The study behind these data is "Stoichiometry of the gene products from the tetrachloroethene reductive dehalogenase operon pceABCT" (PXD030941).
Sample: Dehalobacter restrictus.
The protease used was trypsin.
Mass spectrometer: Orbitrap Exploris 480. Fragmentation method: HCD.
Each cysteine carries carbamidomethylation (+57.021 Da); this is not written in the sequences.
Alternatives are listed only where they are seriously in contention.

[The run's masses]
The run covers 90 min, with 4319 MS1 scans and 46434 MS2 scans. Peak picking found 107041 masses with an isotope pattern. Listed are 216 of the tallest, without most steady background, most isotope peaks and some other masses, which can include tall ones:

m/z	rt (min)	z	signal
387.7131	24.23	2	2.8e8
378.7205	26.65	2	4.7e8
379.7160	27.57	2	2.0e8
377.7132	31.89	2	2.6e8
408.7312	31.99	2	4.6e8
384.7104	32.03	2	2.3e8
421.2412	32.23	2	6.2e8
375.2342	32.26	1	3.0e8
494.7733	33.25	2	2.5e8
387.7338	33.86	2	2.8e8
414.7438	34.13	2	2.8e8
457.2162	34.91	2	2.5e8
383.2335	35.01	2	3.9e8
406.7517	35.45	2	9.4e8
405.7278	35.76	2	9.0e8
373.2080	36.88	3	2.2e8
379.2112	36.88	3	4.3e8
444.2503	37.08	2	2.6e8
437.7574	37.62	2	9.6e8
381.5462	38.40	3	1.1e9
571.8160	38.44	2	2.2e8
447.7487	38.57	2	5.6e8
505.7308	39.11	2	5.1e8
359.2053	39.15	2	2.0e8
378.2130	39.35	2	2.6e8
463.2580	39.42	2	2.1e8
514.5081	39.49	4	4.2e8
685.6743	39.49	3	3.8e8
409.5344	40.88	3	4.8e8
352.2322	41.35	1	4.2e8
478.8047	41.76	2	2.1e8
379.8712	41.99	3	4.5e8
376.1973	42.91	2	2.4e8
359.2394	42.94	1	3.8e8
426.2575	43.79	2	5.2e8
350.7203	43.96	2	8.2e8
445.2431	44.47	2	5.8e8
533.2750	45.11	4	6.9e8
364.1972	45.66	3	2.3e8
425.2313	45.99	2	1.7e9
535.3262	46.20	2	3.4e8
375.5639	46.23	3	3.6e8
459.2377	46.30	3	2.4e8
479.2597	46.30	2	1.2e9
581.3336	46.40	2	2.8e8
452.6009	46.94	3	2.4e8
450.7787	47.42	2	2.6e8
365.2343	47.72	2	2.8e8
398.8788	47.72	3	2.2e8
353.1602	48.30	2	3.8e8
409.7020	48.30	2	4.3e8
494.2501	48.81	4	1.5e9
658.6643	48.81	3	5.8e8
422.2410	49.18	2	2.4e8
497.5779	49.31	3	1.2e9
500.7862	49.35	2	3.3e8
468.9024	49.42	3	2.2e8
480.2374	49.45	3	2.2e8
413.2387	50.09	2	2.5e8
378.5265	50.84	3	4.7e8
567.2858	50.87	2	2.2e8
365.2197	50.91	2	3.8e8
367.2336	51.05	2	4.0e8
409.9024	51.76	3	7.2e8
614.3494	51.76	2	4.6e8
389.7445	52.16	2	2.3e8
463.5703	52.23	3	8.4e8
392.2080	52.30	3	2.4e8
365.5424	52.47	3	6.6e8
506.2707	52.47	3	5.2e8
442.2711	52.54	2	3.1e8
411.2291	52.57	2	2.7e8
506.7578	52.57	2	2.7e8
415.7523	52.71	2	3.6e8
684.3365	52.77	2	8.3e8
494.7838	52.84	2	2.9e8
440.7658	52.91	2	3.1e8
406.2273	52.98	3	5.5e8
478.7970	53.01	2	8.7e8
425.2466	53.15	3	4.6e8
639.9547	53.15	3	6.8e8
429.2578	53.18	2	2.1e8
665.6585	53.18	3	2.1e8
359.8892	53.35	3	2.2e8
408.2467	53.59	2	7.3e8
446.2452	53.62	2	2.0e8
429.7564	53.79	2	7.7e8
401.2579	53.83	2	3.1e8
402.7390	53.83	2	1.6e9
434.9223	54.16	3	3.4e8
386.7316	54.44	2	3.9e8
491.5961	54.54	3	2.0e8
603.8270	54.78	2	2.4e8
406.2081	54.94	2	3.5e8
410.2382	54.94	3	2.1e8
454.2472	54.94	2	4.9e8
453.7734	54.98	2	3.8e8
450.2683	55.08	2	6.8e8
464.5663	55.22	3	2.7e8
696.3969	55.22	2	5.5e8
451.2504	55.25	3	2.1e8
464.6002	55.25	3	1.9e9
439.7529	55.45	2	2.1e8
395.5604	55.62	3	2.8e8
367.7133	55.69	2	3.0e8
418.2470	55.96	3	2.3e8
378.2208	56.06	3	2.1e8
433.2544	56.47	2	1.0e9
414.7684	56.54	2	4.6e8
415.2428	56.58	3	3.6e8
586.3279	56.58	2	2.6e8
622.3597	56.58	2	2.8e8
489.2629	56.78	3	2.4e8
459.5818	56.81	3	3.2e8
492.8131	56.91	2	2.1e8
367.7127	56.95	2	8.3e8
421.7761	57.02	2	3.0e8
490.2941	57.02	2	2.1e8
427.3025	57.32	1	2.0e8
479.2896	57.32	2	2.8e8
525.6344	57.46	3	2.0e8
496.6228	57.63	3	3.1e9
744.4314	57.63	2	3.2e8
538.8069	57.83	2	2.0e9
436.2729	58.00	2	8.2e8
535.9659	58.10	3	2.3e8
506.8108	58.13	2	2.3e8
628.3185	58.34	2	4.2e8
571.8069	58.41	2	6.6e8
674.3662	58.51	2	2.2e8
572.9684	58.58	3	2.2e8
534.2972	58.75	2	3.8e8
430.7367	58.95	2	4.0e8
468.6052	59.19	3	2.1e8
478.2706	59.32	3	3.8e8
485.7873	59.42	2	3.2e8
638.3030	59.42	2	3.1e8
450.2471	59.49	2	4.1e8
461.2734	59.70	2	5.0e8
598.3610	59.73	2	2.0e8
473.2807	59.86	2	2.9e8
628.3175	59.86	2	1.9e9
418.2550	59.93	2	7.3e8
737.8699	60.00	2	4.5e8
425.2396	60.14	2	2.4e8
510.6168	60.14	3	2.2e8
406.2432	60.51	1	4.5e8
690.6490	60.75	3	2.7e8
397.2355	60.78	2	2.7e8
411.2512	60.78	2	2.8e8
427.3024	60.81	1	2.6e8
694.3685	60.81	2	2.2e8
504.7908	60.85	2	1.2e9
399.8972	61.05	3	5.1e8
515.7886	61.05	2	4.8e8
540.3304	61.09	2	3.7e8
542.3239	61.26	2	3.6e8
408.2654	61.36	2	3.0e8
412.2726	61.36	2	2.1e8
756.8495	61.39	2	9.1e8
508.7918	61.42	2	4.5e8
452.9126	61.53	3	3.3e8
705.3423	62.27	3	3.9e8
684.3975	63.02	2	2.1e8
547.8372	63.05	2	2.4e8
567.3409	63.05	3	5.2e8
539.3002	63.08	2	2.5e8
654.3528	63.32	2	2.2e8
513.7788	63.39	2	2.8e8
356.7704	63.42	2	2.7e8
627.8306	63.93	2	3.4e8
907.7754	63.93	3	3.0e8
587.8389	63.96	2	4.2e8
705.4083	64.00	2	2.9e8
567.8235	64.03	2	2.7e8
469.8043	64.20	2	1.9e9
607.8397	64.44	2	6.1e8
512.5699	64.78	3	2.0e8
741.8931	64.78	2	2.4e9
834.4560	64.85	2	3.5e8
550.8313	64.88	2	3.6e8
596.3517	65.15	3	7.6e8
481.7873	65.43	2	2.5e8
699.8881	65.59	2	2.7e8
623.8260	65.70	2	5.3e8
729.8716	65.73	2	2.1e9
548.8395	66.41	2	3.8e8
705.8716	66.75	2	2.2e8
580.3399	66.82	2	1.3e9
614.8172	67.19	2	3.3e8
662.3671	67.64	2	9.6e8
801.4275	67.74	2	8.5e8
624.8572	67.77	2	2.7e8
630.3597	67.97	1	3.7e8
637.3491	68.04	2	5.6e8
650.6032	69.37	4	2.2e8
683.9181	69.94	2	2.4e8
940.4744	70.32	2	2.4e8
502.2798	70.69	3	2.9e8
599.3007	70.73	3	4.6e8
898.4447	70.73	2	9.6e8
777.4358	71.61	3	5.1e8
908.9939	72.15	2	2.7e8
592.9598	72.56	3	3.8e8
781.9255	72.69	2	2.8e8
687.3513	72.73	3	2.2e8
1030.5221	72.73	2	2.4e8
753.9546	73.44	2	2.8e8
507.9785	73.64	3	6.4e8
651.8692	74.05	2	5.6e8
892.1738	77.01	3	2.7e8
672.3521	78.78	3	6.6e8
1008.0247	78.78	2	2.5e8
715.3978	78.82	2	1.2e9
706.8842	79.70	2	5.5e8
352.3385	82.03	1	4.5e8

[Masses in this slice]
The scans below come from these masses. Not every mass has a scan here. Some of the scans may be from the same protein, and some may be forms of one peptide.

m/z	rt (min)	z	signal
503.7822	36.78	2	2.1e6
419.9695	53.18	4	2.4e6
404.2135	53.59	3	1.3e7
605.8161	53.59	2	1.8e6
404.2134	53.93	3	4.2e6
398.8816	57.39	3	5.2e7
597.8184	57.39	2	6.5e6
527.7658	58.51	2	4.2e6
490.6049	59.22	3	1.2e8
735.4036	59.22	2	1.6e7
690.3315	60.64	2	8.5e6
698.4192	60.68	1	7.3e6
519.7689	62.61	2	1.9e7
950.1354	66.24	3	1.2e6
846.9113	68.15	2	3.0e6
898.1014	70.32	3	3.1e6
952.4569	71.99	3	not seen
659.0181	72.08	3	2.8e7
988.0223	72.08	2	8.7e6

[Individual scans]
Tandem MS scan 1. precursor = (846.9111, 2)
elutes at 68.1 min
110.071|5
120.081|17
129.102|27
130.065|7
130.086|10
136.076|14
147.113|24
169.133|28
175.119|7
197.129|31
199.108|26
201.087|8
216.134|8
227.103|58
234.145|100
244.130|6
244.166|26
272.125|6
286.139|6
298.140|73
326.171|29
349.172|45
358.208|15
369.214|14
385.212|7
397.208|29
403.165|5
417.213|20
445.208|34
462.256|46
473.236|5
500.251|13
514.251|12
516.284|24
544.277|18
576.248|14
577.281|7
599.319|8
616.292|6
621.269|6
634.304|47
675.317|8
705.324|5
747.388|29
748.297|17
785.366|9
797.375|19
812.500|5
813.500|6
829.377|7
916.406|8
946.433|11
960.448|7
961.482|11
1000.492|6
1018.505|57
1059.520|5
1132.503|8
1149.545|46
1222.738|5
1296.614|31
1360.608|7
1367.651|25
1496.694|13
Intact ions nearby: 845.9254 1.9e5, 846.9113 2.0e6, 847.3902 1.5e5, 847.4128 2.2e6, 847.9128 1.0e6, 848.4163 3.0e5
Proposed peptide: none found
A peptide near this m/z would explain some peaks: VPEAFMGDVIGDLNSK, charge 2, m/z 846.42; its peaks: y1+ at 147.11, b2+ at 197.13, y2+ at 234.15, b3+ at 326.17, b4+ at 397.21, b5+ at 544.28, b6+ at 675.32, b9+ at 946.43, b10+ at 1059.52

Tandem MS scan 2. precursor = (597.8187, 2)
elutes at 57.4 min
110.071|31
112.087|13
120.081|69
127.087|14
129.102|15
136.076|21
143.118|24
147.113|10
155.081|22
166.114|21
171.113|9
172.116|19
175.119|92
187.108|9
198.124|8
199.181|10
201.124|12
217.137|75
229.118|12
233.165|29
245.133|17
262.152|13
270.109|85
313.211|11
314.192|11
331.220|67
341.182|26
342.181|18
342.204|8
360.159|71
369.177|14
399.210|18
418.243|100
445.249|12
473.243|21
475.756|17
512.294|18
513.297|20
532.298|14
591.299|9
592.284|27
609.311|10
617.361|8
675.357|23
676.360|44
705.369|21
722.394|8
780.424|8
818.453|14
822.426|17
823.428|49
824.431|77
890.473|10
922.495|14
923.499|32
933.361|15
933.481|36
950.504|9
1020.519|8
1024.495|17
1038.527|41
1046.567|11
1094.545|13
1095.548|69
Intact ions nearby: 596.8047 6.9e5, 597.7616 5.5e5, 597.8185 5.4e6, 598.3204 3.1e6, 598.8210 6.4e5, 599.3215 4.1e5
Proposed peptide: MLDLLYDRR
Estimated probability: 0.99
From: NAD(P)H nitroreductase (GQ588_08555, A0A857DJP0)
Peak labels: y1+ +R at 175.12, y2+ +R at 331.22, y4+ +YD at 609.31, y5+ +L at 722.39, y6++ +L at 418.24, y7+ +D at 950.50, y7++ at 475.76, y8++ +L at 532.30, b2+ +ML at 245.13, b3+ +D at 360.16, b4+ +L at 473.24, b8+ at 1020.52, y2-H2O+ at 313.21, y2-NH3+ at 314.19, y4-H2O+ at 591.30, y4-NH3+ at 592.28, y5-NH3+ at 705.37, y6-NH3+ at 818.45, y7-NH3+ at 933.48, y8-NH3+ at 1046.57, a2+ at 217.14, a4+ at 445.25, int LDL at 342.20, imm R-NH3 at 112.09, imm Y at 136.08

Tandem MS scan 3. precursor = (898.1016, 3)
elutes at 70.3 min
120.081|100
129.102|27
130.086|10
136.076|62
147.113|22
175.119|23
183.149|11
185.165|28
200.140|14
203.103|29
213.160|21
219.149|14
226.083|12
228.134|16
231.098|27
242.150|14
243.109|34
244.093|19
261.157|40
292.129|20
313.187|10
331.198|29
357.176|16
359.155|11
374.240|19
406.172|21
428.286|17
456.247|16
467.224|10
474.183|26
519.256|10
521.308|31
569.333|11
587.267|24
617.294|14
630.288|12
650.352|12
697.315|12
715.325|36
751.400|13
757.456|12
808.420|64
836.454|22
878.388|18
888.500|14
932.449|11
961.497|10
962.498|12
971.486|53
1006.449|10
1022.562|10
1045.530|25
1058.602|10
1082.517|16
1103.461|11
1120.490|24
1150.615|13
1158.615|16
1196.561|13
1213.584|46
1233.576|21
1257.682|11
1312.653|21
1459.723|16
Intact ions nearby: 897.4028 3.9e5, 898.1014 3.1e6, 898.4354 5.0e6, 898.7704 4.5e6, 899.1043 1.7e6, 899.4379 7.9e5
Proposed peptide: TEQDLQYQNIFVNQYGTEFLNK
Estimated probability: 0.99
From: NAD(P)H nitroreductase (GQ588_08555, A0A857DJP0)
Peak labels: y1+ +K at 147.11, y2+ +N at 261.16, y3+ +L at 374.24, y4+ +F at 521.31, y5+ +E at 650.35, y6+ +T at 751.40, y7+ +G at 808.42, y8+ +Y at 971.49, y10+ +NQ at 1213.58, y11+ +V at 1312.65, y12+ +F at 1459.72, b2+ +TE at 231.10, b3+ +Q at 359.16, b4+ +D at 474.18, b5+ +L at 587.27, b6+ +Q at 715.33, b7+ +Y at 878.39, b8+ +Q at 1006.45, b9+ +N at 1120.49, b10+ +I at 1233.58, y1-H2O+ at 129.10, y1-NH3+ at 130.09, y9-NH3+ at 1082.52, y10-NH3+ at 1196.56, b6-H2O+ at 697.32, b9-NH3+ at 1103.46, a2+ at 203.10, int NI-CO at 200.14, int NI at 228.13, int LQ at 242.15, int QN at 243.11, int QD at 244.09, int QY at 292.13, int QDL at 357.18, int YQN at 406.17, int YQNI at 519.26, imm F at 120.08, imm Y at 136.08

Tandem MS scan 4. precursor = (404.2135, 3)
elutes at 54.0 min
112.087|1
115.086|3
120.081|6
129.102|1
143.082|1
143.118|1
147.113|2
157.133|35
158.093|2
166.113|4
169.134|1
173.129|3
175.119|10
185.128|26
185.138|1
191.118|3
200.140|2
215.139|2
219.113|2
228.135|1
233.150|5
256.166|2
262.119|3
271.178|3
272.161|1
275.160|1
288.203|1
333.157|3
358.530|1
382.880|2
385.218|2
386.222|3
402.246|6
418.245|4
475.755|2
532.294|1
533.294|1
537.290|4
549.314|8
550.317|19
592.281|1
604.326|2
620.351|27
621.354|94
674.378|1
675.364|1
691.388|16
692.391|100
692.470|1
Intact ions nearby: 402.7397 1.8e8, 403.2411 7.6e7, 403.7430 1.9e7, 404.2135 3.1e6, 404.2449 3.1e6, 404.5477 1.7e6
Relative to scan 2, the neutral mass is about 16.00 Da heavier. Shared peaks include that scan's y1+, y6++, y7++ and y8++.
Proposed peptide: M(+15.99)LDLLYDRR
Estimated probability: 0.90
From: NAD(P)H nitroreductase (GQ588_08555, A0A857DJP0)
Peak labels: y1+ +R at 175.12, y2++ +R at 166.11, y6++ at 418.25, y7++ +D at 475.76, y8++ +L at 532.29, y1-NH3+ at 158.09, y4-NH3+ at 592.28, prec-CH4SO+++ at 382.88, imm R-NH3 at 112.09

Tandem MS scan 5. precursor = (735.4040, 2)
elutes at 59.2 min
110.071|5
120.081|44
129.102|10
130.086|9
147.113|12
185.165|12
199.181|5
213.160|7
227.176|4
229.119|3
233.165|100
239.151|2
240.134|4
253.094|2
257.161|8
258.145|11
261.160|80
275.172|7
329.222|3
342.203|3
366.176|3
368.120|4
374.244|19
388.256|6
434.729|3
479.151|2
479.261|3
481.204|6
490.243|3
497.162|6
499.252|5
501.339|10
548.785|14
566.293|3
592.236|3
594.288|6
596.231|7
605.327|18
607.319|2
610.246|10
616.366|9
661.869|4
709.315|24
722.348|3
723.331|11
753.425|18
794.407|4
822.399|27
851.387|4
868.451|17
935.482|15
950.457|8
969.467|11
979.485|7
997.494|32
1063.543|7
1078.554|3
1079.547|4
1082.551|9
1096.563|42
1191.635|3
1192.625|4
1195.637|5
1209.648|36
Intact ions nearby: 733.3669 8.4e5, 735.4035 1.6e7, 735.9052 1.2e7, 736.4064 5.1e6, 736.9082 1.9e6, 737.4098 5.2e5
Proposed peptide: FIIVEDHDLLQK
Estimated probability: 0.99
From: NAD(P)H nitroreductase (GQ588_08555, A0A857DJP0)
Peak labels: y1+ +K at 147.11, y2+ +Q at 275.17, y3+ +L at 388.26, y4+ +L at 501.34, y5+ +D at 616.37, y6+ +H at 753.43, y7+ +D at 868.45, y7++ at 434.73, y8+ +E at 997.49, y8++ at 499.25, y9+ +V at 1096.56, y9++ at 548.79, y10+ +I at 1209.65, y10++ at 605.33, y11++ +I at 661.87, b2+ +FI at 261.16, b3+ +I at 374.24, b8+ at 969.47, b9+ +L at 1082.55, b10+ +L at 1195.64, y1-H2O+ at 129.10, y1-NH3+ at 130.09, y2-H2O+ at 257.16, y2-NH3+ at 258.15, y8-H2O+ at 979.49, y8-H2O++ at 490.24, y9-H2O+ at 1078.55, y10-H2O+ at 1191.64, y10-NH3+ at 1192.63, a2+ at 233.17, int IV-CO at 185.17, int II-CO at 199.18, int IV at 213.16, int II at 227.18, int VE at 229.12, int DH at 253.09, int IVE at 342.20, int HDL at 366.18, int DHD at 368.12, int HDLL at 479.26, int VEDH at 481.20, int EDHD at 497.16, imm H at 110.07, imm F at 120.08

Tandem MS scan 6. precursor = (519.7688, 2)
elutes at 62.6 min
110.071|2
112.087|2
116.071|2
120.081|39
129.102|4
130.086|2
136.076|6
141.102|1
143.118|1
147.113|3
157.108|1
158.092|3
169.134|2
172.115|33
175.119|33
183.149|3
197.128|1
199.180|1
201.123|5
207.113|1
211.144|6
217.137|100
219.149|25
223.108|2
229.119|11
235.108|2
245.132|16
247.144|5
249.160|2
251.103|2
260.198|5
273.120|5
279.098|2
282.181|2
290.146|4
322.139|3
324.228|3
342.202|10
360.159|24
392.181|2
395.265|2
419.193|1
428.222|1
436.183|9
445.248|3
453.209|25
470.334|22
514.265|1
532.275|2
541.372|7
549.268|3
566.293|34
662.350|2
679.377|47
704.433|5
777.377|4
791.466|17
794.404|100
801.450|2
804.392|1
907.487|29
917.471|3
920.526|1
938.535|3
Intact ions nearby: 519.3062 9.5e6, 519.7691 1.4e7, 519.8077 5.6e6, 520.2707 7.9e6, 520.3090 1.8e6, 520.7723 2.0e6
Relative to scan 2, this peptide measures about 156.10 Da lighter. The peaks in common include scan 2's b2+, b3+ and y1+. Moved by the same mass: scan 2's y4+ to 453.21 (y3+ here), y5+ to 566.29 (y4+ here), y7+ to 794.40 (y6+ here).
Proposed peptide: MLDLLYDR
Estimated probability: 0.99
From: NAD(P)H nitroreductase (GQ588_08555, A0A857DJP0)
Peak labels: y1+ +R at 175.12, y2+ +D at 290.15, y3+ +Y at 453.21, y4+ +L at 566.29, y5+ +L at 679.38, y6+ +D at 794.40, y7+ +L at 907.49, b2+ +ML at 245.13, b3+ +D at 360.16, y1-H2O+ at 157.11, y1-NH3+ at 158.09, y2-NH3+ at 273.12, y3-NH3+ at 436.18, y4-NH3+ at 549.27, y5-NH3+ at 662.35, y6-NH3+ at 777.38, a2+ at 217.14, int LD-CO at 201.12, int LD at 229.12, int YD-CO at 251.10, int YD at 279.10, int LDL at 342.20, int LYD at 392.18, imm R-NH3 at 112.09, imm Y at 136.08
Probable second peptide in the scan: VFSYAPLLK, charge 2, m/z 519.31; its peaks: y1+ at 147.11, b2+ at 247.14, y2+ at 260.20, y4+ at 470.33, y5+ at 541.37, y6+ at 704.43, y7+ at 791.47, y8+ at 938.54

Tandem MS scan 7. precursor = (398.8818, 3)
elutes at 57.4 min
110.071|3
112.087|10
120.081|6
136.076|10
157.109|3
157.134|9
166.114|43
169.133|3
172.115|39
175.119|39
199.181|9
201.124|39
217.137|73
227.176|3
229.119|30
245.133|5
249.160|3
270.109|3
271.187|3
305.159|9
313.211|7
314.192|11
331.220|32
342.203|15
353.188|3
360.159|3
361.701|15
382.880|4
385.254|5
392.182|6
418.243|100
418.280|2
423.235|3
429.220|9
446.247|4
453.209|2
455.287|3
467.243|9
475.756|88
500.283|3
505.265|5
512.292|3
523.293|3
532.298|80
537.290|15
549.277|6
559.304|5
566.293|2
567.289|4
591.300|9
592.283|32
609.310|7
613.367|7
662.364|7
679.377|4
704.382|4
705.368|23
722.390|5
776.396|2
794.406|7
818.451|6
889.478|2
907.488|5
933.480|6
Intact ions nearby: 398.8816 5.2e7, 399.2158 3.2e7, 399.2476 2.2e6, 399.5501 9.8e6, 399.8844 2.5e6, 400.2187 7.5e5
Same neutral mass as scan 2, at another charge and at about the same time. Recurring here: scan 2's b3+, y1+, y2+, y4+, y5+, y6++, y7++ and y8++.
Proposed peptide: MLDLLYDRR
Estimated probability: 0.99
From: NAD(P)H nitroreductase (GQ588_08555, A0A857DJP0)
Peak labels: y1+ +R at 175.12, y2+ +R at 331.22, y2++ at 166.11, y3+ +D at 446.25, y4+ +Y at 609.31, y4++ at 305.16, y5+ +L at 722.39, y5++ at 361.70, y6++ +L at 418.24, y7++ +D at 475.76, y8++ +L at 532.30, b2+ +ML at 245.13, b3+ +D at 360.16, y1-H2O+ at 157.11, y2-H2O+ at 313.21, y2-NH3+ at 314.19, y3-NH3+ at 429.22, y4-H2O+ at 591.30, y4-NH3+ at 592.28, y5-H2O+ at 704.38, y5-NH3+ at 705.37, y5-NH3++ at 353.19, y6-NH3+ at 818.45, y7-NH3+ at 933.48, y7-NH3++ at 467.24, y8-H2O++ at 523.29, a2+ at 217.14, int LL-CO at 199.18, int LD-CO at 201.12, int LL at 227.18, int LD at 229.12, int LDL at 342.20, int LYD at 392.18, int LDLL at 455.29, int DLLY at 505.27, imm R-NH3 at 112.09, imm Y at 136.08

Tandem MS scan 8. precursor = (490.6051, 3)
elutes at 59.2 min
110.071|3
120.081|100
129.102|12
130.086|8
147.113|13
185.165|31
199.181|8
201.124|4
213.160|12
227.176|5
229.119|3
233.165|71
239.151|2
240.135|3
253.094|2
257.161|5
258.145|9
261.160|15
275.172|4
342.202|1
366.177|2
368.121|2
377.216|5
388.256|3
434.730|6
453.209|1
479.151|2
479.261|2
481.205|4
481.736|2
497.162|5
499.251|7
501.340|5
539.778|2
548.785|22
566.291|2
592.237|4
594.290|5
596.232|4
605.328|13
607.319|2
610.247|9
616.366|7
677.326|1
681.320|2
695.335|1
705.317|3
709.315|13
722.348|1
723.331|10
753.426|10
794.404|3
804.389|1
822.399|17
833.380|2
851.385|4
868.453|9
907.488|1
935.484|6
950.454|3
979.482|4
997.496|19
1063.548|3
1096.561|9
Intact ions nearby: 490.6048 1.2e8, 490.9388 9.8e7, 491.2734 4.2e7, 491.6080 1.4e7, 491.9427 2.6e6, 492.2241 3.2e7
Same neutral mass as scan 5, at another charge and at about the same time. Shared peaks include scan 5's y6+, y7+, y7++, y8+, y8++, y9+, y9++ and y10++.
Proposed peptide: FIIVEDHDLLQK
Estimated probability: 0.99
From: NAD(P)H nitroreductase (GQ588_08555, A0A857DJP0)
Peak labels: y1+ +K at 147.11, y2+ +Q at 275.17, y3+ +L at 388.26, y4+ +L at 501.34, y5+ +D at 616.37, y6+ +H at 753.43, y6++ at 377.22, y7+ +D at 868.45, y7++ at 434.73, y8+ +E at 997.50, y8++ at 499.25, y9+ +V at 1096.56, y9++ at 548.79, y10++ +I at 605.33, b2+ +FI at 261.16, y1-H2O+ at 129.10, y1-NH3+ at 130.09, y2-H2O+ at 257.16, y2-NH3+ at 258.15, y8-H2O+ at 979.48, y9-H2O++ at 539.78, a2+ at 233.17, int IV-CO at 185.17, int II-CO at 199.18, int VE-CO at 201.12, int IV at 213.16, int II at 227.18, int VE at 229.12, int DH at 253.09, int IVE at 342.20, int HDL at 366.18, int DHD at 368.12, int HDLL at 479.26, int VEDH at 481.21, int EDHD at 497.16, imm H at 110.07, imm F at 120.08

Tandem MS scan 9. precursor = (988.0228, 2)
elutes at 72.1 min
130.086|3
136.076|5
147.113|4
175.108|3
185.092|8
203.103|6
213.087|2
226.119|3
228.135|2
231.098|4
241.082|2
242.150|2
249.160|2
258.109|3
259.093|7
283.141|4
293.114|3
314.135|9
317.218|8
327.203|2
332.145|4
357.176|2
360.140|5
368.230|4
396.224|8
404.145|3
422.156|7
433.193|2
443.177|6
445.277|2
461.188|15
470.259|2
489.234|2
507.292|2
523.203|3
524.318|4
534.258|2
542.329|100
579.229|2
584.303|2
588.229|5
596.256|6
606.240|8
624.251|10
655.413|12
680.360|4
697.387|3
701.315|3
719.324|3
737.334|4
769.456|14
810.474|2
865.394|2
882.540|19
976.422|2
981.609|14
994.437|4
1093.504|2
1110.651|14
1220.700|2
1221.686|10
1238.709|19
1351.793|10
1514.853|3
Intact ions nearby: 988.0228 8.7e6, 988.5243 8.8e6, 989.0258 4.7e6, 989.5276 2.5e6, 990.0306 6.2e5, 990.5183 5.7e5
Proposed peptide: TTEEYIQEVLNIPQGLK
Estimated probability: 0.99
From: NAD(P)H nitroreductase (GQ588_08555, A0A857DJP0)
Peak labels: y1+ +K at 147.11, y3+ +GL at 317.22, y4+ +Q at 445.28, y5+ +P at 542.33, y6+ +I at 655.41, y7+ +N at 769.46, y8+ +L at 882.54, y9+ +V at 981.61, y10+ +E at 1110.65, y11+ +Q at 1238.71, y12+ +I at 1351.79, y13+ +Y at 1514.85, b2+ +TT at 203.10, b3+ +E at 332.15, b4+ +E at 461.19, b5+ +Y at 624.25, b6+ +I at 737.33, b7+ +Q at 865.39, b8+ +E at 994.44, b9+ +V at 1093.50, y1-NH3+ at 130.09, y11-H2O+ at 1220.70, y11-NH3+ at 1221.69, b2-H2O+ at 185.09, b3-H2O+ at 314.14, b4-H2O+ at 443.18, b5-H2O+ at 606.24, b6-H2O+ at 719.32, b8-H2O+ at 976.42, a2+ at 175.11, a4+ at 433.19, a5+ at 596.26, int TE-H2O at 213.09, int PQ at 226.12, int LN at 228.14, int TE at 231.10, int EE-H2O at 241.08, int IQ at 242.15, int QE at 258.11, int EE at 259.09, int PQG at 283.14, int EY at 293.11, int VLN at 327.20, int QEV at 357.18, int TEE at 360.14, int IPQG at 396.22, int EEY-H2O at 404.15, int EEY at 422.16, int IQEV at 470.26, int TEEY at 523.20, int EYIQ at 534.26, imm Y at 136.08

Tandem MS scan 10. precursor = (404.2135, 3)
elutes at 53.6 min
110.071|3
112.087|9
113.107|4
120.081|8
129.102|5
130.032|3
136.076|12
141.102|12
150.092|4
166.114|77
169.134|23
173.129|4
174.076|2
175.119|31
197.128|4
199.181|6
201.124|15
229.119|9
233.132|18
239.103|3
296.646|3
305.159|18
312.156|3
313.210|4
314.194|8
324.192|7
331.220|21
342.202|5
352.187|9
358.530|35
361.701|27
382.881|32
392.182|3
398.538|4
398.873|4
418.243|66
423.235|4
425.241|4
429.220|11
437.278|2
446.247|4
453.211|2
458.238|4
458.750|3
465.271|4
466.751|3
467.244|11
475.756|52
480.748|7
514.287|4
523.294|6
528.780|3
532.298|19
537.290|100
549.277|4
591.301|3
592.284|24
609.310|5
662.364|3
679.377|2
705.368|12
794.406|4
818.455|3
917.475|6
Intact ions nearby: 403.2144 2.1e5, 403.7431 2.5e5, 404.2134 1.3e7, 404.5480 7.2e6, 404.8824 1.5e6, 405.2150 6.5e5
The same precursor as scan 4 and at about the same time. Recurring here: that scan's y1+, y2++, y6++, y7++ and y8++.
Proposed peptide: M(+15.99)LDLLYDRR
Estimated probability: 0.99
From: NAD(P)H nitroreductase (GQ588_08555, A0A857DJP0)
Peak labels: y1+ +R at 175.12, y2+ +R at 331.22, y2++ at 166.11, y3+ +D at 446.25, y4+ +Y at 609.31, y4++ at 305.16, y5++ +L at 361.70, y6++ +L at 418.24, y7++ +D at 475.76, y8++ +L at 532.30, y2-H2O+ at 313.21, y2-NH3+ at 314.19, y3-NH3+ at 429.22, y4-H2O+ at 591.30, y4-NH3+ at 592.28, y4-NH3++ at 296.65, y5-NH3+ at 705.37, y6-NH3+ at 818.46, y7-H2O++ at 466.75, y7-NH3++ at 467.24, y8-H2O++ at 523.29, b2-CH4SO+ at 197.13, b3-CH4SO+ at 312.16, b4-CH4SO+ at 425.24, a2+ at 233.13, prec-CH4SO+++ at 382.88, prec-NH3+++ at 398.54, int LD-CO at 201.12, int LD at 229.12, int LDL at 342.20, int LYD at 392.18, imm R-NH3 at 112.09, imm Y at 136.08, prec-NH3+++ isotope at 398.87

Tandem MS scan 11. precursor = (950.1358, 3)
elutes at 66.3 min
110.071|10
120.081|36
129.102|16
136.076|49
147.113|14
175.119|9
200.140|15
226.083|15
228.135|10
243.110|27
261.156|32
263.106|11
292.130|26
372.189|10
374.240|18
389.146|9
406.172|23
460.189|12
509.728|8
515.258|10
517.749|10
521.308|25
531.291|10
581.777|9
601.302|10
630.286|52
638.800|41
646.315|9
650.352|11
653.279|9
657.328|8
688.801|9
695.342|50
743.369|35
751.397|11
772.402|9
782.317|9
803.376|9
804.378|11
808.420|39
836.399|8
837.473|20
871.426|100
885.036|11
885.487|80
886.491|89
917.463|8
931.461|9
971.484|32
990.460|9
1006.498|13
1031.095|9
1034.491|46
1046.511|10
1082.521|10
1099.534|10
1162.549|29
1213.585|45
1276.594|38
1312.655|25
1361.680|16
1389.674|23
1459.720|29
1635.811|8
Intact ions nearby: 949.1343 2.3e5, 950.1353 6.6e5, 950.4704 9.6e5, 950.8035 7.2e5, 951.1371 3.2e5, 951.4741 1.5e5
Against scan 3, the neutral mass is about 156.10 Da heavier. Recurring here: scan 3's y4+, y5+, y6+, y7+, y8+, y10+, y11+ and y12+. Shifted by that mass: scan 3's b3+ to 515.26 (b4+ here), b4+ to 630.29 (b5+ here), b5+ to 743.37 (b6+ here), b6+ to 871.43 (b7+ here), b7+ to 1034.49 (b8+ here).
Proposed peptide: RTEQDLQYQNIFVNQYGTEFLNK
Estimated probability: 0.99
From: NAD(P)H nitroreductase (GQ588_08555, A0A857DJP0)
Peak labels: y1+ +K at 147.11, y2+ +N at 261.16, y3+ +L at 374.24, y4+ +F at 521.31, y5+ +E at 650.35, y6+ +T at 751.40, y7+ +G at 808.42, y8+ +Y at 971.48, y9+ +Q at 1099.53, y10+ +N at 1213.59, y11+ +V at 1312.66, y12+ +F at 1459.72, b4+ at 515.26, b5+ +D at 630.29, b6+ +L at 743.37, b6++ at 372.19, b7+ +Q at 871.43, b8+ +Y at 1034.49, b8++ at 517.75, b9+ +Q at 1162.55, b9++ at 581.78, b10+ +N at 1276.59, b10++ at 638.80, b11+ +I at 1389.67, b11++ at 695.34, b13+ +FV at 1635.81, y1-H2O+ at 129.10, y9-NH3+ at 1082.52, a8+ at 1006.50, a11+ at 1361.68, int NI-CO at 200.14, int NI at 228.14, int QN at 243.11, int QY at 292.13, int YQN at 406.17, imm F at 120.08, imm Y at 136.08

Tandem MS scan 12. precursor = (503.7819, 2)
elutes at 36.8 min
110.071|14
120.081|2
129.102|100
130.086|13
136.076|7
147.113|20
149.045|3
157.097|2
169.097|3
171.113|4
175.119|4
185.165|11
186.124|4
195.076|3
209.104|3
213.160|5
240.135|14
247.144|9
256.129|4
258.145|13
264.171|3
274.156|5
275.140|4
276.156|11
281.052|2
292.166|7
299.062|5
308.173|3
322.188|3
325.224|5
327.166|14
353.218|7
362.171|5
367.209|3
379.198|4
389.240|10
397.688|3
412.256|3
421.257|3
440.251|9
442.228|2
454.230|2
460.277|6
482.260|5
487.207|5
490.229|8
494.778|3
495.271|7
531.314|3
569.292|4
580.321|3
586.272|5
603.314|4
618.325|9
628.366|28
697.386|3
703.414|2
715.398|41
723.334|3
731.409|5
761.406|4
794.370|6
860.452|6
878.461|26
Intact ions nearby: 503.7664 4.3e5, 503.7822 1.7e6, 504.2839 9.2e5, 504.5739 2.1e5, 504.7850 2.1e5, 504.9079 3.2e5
Proposed peptide: KYSPAAIEK
Estimated probability: 0.99
From: NAD(P)H nitroreductase (GQ588_08555, A0A857DJP0)
Peak labels: y1+ +K at 147.11, y2+ +E at 276.16, y3+ +I at 389.24, y4+ +A at 460.28, y5+ +A at 531.31, y6+ +P at 628.37, y7+ +S at 715.40, y8+ +Y at 878.46, b2+ +KY at 292.17, b3+ +S at 379.20, b6+ +PAA at 618.33, b7+ +I at 731.41, b8+ +E at 860.45, y1-H2O+ at 129.10, y1-NH3+ at 130.09, y2-H2O+ at 258.15, y7-H2O+ at 697.39, b2-H2O+ at 274.16, b2-NH3+ at 275.14, b3-NH3+ at 362.17, a2+ at 264.17, a7+ at 703.41, prec-H2O++ at 494.78, prec-NH3++ at 495.27, int PA at 169.10, int PAA at 240.14, int SPA at 256.13, int SPAA at 327.17, int PAAI at 353.22, int PAAIE at 482.26, imm Y at 136.08

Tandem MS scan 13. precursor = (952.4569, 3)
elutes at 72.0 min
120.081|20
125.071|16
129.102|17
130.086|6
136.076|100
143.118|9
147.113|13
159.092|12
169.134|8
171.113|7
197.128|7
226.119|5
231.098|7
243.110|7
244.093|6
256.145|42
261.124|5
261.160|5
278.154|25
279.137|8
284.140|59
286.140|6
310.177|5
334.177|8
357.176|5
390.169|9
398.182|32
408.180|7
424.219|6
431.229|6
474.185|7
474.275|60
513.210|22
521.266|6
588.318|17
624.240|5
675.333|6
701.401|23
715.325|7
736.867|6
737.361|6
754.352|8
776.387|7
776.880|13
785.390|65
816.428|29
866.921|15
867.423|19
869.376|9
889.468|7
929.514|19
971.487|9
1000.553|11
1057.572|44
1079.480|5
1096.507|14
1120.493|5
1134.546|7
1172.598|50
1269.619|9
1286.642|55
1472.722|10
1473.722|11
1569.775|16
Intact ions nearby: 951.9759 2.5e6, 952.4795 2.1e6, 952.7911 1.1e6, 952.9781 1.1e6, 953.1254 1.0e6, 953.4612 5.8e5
Against scan 3, this peptide measures about 163.07 Da heavier. Shared peaks include that scan's b2+, b4+, b6+ and b9+. Moved by the same mass: scan 3's y1+ to 310.18 (y2+ here), y2+ to 424.22 (y3+ here), y7+ to 971.49 (y8+ here), y8+ to 1134.55 (y9+ here).
Proposed peptide: TEQDLQYQNIFVNQYGTEFLNKY
Estimated probability: 0.90
From: NAD(P)H nitroreductase (GQ588_08555, A0A857DJP0)
Peak labels: y2+ +KY at 310.18, y3+ +N at 424.22, y8+ at 971.49, y9+ +Y at 1134.55, b2+ +TE at 231.10, b4+ +QD at 474.19, b6+ +LQ at 715.33, b9+ +YQN at 1120.49, y5-NH3++ at 334.18, imm F at 120.08, imm Y at 136.08

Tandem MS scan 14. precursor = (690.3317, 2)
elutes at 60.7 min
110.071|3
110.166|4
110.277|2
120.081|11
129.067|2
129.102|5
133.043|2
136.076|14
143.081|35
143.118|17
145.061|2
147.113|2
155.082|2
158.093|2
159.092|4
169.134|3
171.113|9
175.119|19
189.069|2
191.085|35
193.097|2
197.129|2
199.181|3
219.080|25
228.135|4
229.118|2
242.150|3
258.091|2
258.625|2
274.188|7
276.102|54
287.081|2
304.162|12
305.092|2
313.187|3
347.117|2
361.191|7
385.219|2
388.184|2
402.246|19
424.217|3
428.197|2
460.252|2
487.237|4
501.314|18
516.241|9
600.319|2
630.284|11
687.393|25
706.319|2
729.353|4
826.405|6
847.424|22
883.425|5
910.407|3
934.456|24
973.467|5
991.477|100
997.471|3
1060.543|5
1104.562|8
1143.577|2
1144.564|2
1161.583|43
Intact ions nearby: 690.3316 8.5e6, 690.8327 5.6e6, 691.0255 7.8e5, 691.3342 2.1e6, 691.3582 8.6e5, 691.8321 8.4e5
Proposed peptide: SMGLGSCWVQVR
Estimated probability: 0.99
From: NAD(P)H nitroreductase (GQ588_08555, A0A857DJP0)
Peak labels: y1+ +R at 175.12, y2+ +V at 274.19, y3+ +Q at 402.25, y4+ +V at 501.31, y5+ +W at 687.39, y6+ +C at 847.42, y6++ at 424.22, y7+ +S at 934.46, y8+ +G at 991.48, y9+ +L at 1104.56, y10+ +G at 1161.58, b2+ +SM at 219.08, b3+ +G at 276.10, y1-NH3+ at 158.09, y3-NH3+ at 385.22, y8-H2O+ at 973.47, y8-H2O++ at 487.24, y10-H2O+ at 1143.58, y10-NH3+ at 1144.56, b3-H2O+ at 258.09, b5-H2O+ at 428.20, a2+ at 191.09, int GL-CO at 143.12, int GS at 145.06, int GL at 171.11, int MG at 189.07, int VQ at 228.14, int GSC-H2O at 287.08, int GSC at 305.09, int CW at 347.12, imm C(cam) at 133.04, imm W at 159.09
Probable second peptide in the scan: KFDEWFGYNGPVNPDER, charge 3, m/z 690.65; its peaks: y2+ at 304.16, y4+ at 516.24, y5+ at 630.28, b5+ at 706.32, y6+ at 729.35, y7+ at 826.41, y8+ at 883.43, b7+ at 910.41, y9+ at 997.47

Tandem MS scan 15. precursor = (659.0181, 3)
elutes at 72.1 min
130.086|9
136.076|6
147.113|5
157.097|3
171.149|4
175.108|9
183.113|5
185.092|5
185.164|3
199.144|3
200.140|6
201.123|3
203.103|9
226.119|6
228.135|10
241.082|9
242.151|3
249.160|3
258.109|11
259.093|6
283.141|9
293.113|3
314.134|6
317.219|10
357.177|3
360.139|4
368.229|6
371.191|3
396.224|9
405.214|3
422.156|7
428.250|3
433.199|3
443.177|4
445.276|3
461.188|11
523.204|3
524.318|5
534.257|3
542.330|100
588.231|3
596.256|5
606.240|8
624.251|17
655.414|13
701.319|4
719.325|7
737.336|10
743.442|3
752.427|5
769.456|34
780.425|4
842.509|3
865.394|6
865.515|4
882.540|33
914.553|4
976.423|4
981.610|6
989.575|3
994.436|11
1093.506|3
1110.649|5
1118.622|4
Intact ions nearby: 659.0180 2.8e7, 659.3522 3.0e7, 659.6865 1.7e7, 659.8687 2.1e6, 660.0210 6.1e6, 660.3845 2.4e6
Same neutral mass as scan 9, at another charge and at about the same time. Shared peaks include that scan's y3+, y4+, y5+, y6+, y7+, y8+, y9+ and y10+.
Proposed peptide: TTEEYIQEVLNIPQGLK
Estimated probability: 0.99
From: NAD(P)H nitroreductase (GQ588_08555, A0A857DJP0)
Peak labels: y1+ +K at 147.11, y3+ +GL at 317.22, y4+ +Q at 445.28, y5+ +P at 542.33, y6+ +I at 655.41, y7+ +N at 769.46, y8+ +L at 882.54, y9+ +V at 981.61, y10+ +E at 1110.65, b2+ +TT at 203.10, b4+ +EE at 461.19, b5+ +Y at 624.25, b6+ +I at 737.34, b7+ +Q at 865.39, b8+ +E at 994.44, b9+ +V at 1093.51, y1-NH3+ at 130.09, y4-NH3+ at 428.25, y7-NH3+ at 752.43, y8-NH3+ at 865.52, b2-H2O+ at 185.09, b3-H2O+ at 314.13, b4-H2O+ at 443.18, b5-H2O+ at 606.24, b6-H2O+ at 719.33, b8-H2O+ at 976.42, a2+ at 175.11, a5+ at 596.26, int LN-CO at 200.14, int PQ at 226.12, int LN at 228.14, int EE-H2O at 241.08, int IQ at 242.15, int QE at 258.11, int EE at 259.09, int PQG at 283.14, int EY at 293.11, int QEV at 357.18, int TEE at 360.14, int IQE at 371.19, int IPQG at 396.22, int YIQ at 405.21, int EEY at 422.16, int TEEY at 523.20, int EYIQ at 534.26, imm Y at 136.08

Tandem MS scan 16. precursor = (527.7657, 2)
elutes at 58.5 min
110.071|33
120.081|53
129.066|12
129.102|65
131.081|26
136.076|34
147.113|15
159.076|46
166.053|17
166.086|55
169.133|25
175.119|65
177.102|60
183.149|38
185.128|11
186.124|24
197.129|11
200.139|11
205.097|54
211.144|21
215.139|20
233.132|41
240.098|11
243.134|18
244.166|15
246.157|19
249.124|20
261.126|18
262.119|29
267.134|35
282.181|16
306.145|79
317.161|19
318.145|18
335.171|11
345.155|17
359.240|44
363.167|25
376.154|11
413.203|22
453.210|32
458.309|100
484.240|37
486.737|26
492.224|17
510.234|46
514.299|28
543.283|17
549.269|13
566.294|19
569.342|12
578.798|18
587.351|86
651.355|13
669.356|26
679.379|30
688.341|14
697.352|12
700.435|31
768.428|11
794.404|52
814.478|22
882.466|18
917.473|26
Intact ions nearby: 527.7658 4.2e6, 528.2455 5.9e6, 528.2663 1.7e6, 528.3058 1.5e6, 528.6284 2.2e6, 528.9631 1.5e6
Relative to scan 6, the neutral mass is about 15.99 Da heavier. Shared peaks include scan 6's y1+, y3+, y4+, y5+ and y6+. Moved by the same mass: that scan's b2+ to 261.13, b3+ to 376.15.
Proposed peptide: M(+15.99)LDLLYDR
Estimated probability: 0.99
From: NAD(P)H nitroreductase (GQ588_08555, A0A857DJP0)
Peak labels: y1+ +R at 175.12, y3+ +YD at 453.21, y4+ +L at 566.29, y5+ +L at 679.38, y6+ +D at 794.40, b2+ +M(+15.99)L at 261.13, b3+ +D at 376.15, y4-NH3+ at 549.27, b2-CH4SO+ at 197.13, a2+ at 233.13, imm Y at 136.08
Probable second peptide in the scan: GKPLASDVNLEVLAR, charge 3, m/z 527.97; its peaks: b2+ at 186.12, y2+ at 246.16, y3+ at 359.24, y4+ at 458.31, y5+ at 587.35, b7+ at 669.36, y6+ at 700.44, b8+ at 768.43, y7+ at 814.48, b9+ at 882.47

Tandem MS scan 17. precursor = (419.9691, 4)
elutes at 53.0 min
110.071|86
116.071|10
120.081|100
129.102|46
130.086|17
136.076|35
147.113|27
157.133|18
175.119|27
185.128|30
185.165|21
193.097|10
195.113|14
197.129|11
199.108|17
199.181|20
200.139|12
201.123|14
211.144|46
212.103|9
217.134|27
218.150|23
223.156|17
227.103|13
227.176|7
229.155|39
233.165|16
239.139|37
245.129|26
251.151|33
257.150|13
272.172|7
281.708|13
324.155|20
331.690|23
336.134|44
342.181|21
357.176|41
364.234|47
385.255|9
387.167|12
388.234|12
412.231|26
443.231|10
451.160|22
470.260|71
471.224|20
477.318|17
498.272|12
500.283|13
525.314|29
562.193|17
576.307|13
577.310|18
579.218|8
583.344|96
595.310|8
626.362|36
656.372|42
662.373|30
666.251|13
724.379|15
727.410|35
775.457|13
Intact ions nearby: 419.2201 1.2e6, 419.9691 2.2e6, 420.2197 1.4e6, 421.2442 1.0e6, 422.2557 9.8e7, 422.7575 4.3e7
Proposed peptide: FPPEPNGYLHIGHAK
Estimated probability: 0.99
Peak labels: y1+ +K at 147.11, y2+ +A at 218.15, y4+ +GH at 412.23, y5+ +I at 525.31, y6+ +H at 662.37, y6++ at 331.69, y7+ +L at 775.46, y7++ at 388.23, y9++ +GY at 498.27, b2+ +FP at 245.13, b3+ +P at 342.18, b4+ +E at 471.22, y1-H2O+ at 129.10, y1-NH3+ at 130.09, y2-H2O+ at 200.14, y2-NH3+ at 201.12, y11-NH3++ at 595.31, a2+ at 217.13, a4+ at 443.23, int PPE at 324.16, int LHI at 364.23, imm H at 110.07, imm F at 120.08, imm Y at 136.08
Probable second peptide in the scan: IAGVDIPR, charge 2, m/z 420.75; its peaks: y1+ at 175.12, b2+ at 185.13, y2+ at 272.17, y3+ at 385.26, y4+ at 500.28, y6+ at 656.37, y7+ at 727.41

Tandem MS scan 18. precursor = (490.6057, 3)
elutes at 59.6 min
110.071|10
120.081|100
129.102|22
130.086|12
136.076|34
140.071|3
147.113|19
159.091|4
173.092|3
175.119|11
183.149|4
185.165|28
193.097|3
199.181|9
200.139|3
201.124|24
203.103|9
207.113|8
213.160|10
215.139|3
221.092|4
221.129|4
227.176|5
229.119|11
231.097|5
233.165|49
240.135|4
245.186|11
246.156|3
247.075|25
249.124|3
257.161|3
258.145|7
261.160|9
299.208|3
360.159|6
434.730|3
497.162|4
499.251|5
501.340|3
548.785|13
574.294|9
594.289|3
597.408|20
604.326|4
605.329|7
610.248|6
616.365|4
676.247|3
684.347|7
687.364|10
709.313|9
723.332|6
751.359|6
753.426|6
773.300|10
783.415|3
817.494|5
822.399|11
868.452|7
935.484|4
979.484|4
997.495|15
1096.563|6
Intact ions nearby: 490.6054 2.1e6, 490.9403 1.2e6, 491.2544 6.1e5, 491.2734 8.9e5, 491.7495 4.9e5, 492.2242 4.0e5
The same precursor as scan 8 and at about the same time. Shared peaks include scan 8's y6+, y7+, y7++, y8+, y8++, y9+, y9++ and y10++.
Proposed peptide: FIIVEDHDLLQK
Estimated probability: 0.99
From: NAD(P)H nitroreductase (GQ588_08555, A0A857DJP0)
Peak labels: y1+ +K at 147.11, y4+ +LLQ at 501.34, y5+ +D at 616.37, y6+ +H at 753.43, y7+ +D at 868.45, y7++ at 434.73, y8+ +E at 997.50, y8++ at 499.25, y9+ +V at 1096.56, y9++ at 548.79, y10++ +I at 605.33, b2+ +FI at 261.16, y1-H2O+ at 129.10, y1-NH3+ at 130.09, y2-H2O+ at 257.16, y2-NH3+ at 258.15, y8-H2O+ at 979.48, a2+ at 233.17, int IV-CO at 185.17, int II-CO at 199.18, int VE-CO at 201.12, int IV at 213.16, int II at 227.18, int VE at 229.12, int EDHD at 497.16, imm H at 110.07, imm F at 120.08

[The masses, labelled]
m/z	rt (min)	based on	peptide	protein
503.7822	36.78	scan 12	KYSPAAIEK	NAD(P)H nitroreductase (A0A857DJP0)
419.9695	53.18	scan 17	FPPEPNGYLHIGHAK	-
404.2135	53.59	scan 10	M(+15.99)LDLLYDRR	NAD(P)H nitroreductase (A0A857DJP0)
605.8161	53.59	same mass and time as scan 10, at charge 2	M(+15.99)LDLLYDRR	NAD(P)H nitroreductase (A0A857DJP0)
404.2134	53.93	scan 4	M(+15.99)LDLLYDRR	NAD(P)H nitroreductase (A0A857DJP0)
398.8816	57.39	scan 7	MLDLLYDRR	NAD(P)H nitroreductase (A0A857DJP0)
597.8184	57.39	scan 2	MLDLLYDRR	NAD(P)H nitroreductase (A0A857DJP0)
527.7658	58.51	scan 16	M(+15.99)LDLLYDR	NAD(P)H nitroreductase (A0A857DJP0)
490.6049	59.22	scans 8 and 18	FIIVEDHDLLQK	NAD(P)H nitroreductase (A0A857DJP0)
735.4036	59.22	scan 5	FIIVEDHDLLQK	NAD(P)H nitroreductase (A0A857DJP0)
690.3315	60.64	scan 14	SMGLGSCWVQVR	NAD(P)H nitroreductase (A0A857DJP0)
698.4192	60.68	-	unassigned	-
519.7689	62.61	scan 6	MLDLLYDR	NAD(P)H nitroreductase (A0A857DJP0)
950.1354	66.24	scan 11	RTEQDLQYQNIFVNQYGTEFLNK	NAD(P)H nitroreductase (A0A857DJP0)
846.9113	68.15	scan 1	unassigned	-
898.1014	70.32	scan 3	TEQDLQYQNIFVNQYGTEFLNK	NAD(P)H nitroreductase (A0A857DJP0)
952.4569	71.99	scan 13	TEQDLQYQNIFVNQYGTEFLNKY	NAD(P)H nitroreductase (A0A857DJP0)
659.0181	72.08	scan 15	TTEEYIQEVLNIPQGLK	NAD(P)H nitroreductase (A0A857DJP0)
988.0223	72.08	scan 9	TTEEYIQEVLNIPQGLK	NAD(P)H nitroreductase (A0A857DJP0)

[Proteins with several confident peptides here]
- Scans 2, 3, 4, 5, 6, 7, 8, 9, 10, 11, 12, 13, 14, 15, 16 and 18: 9 peptides of NAD(P)H nitroreductase (GQ588_08555, A0A857DJP0). These scans cover residues 10-18, 22-30, 54-65, 113-124, 133-149 and 166-189 of its 189 residues.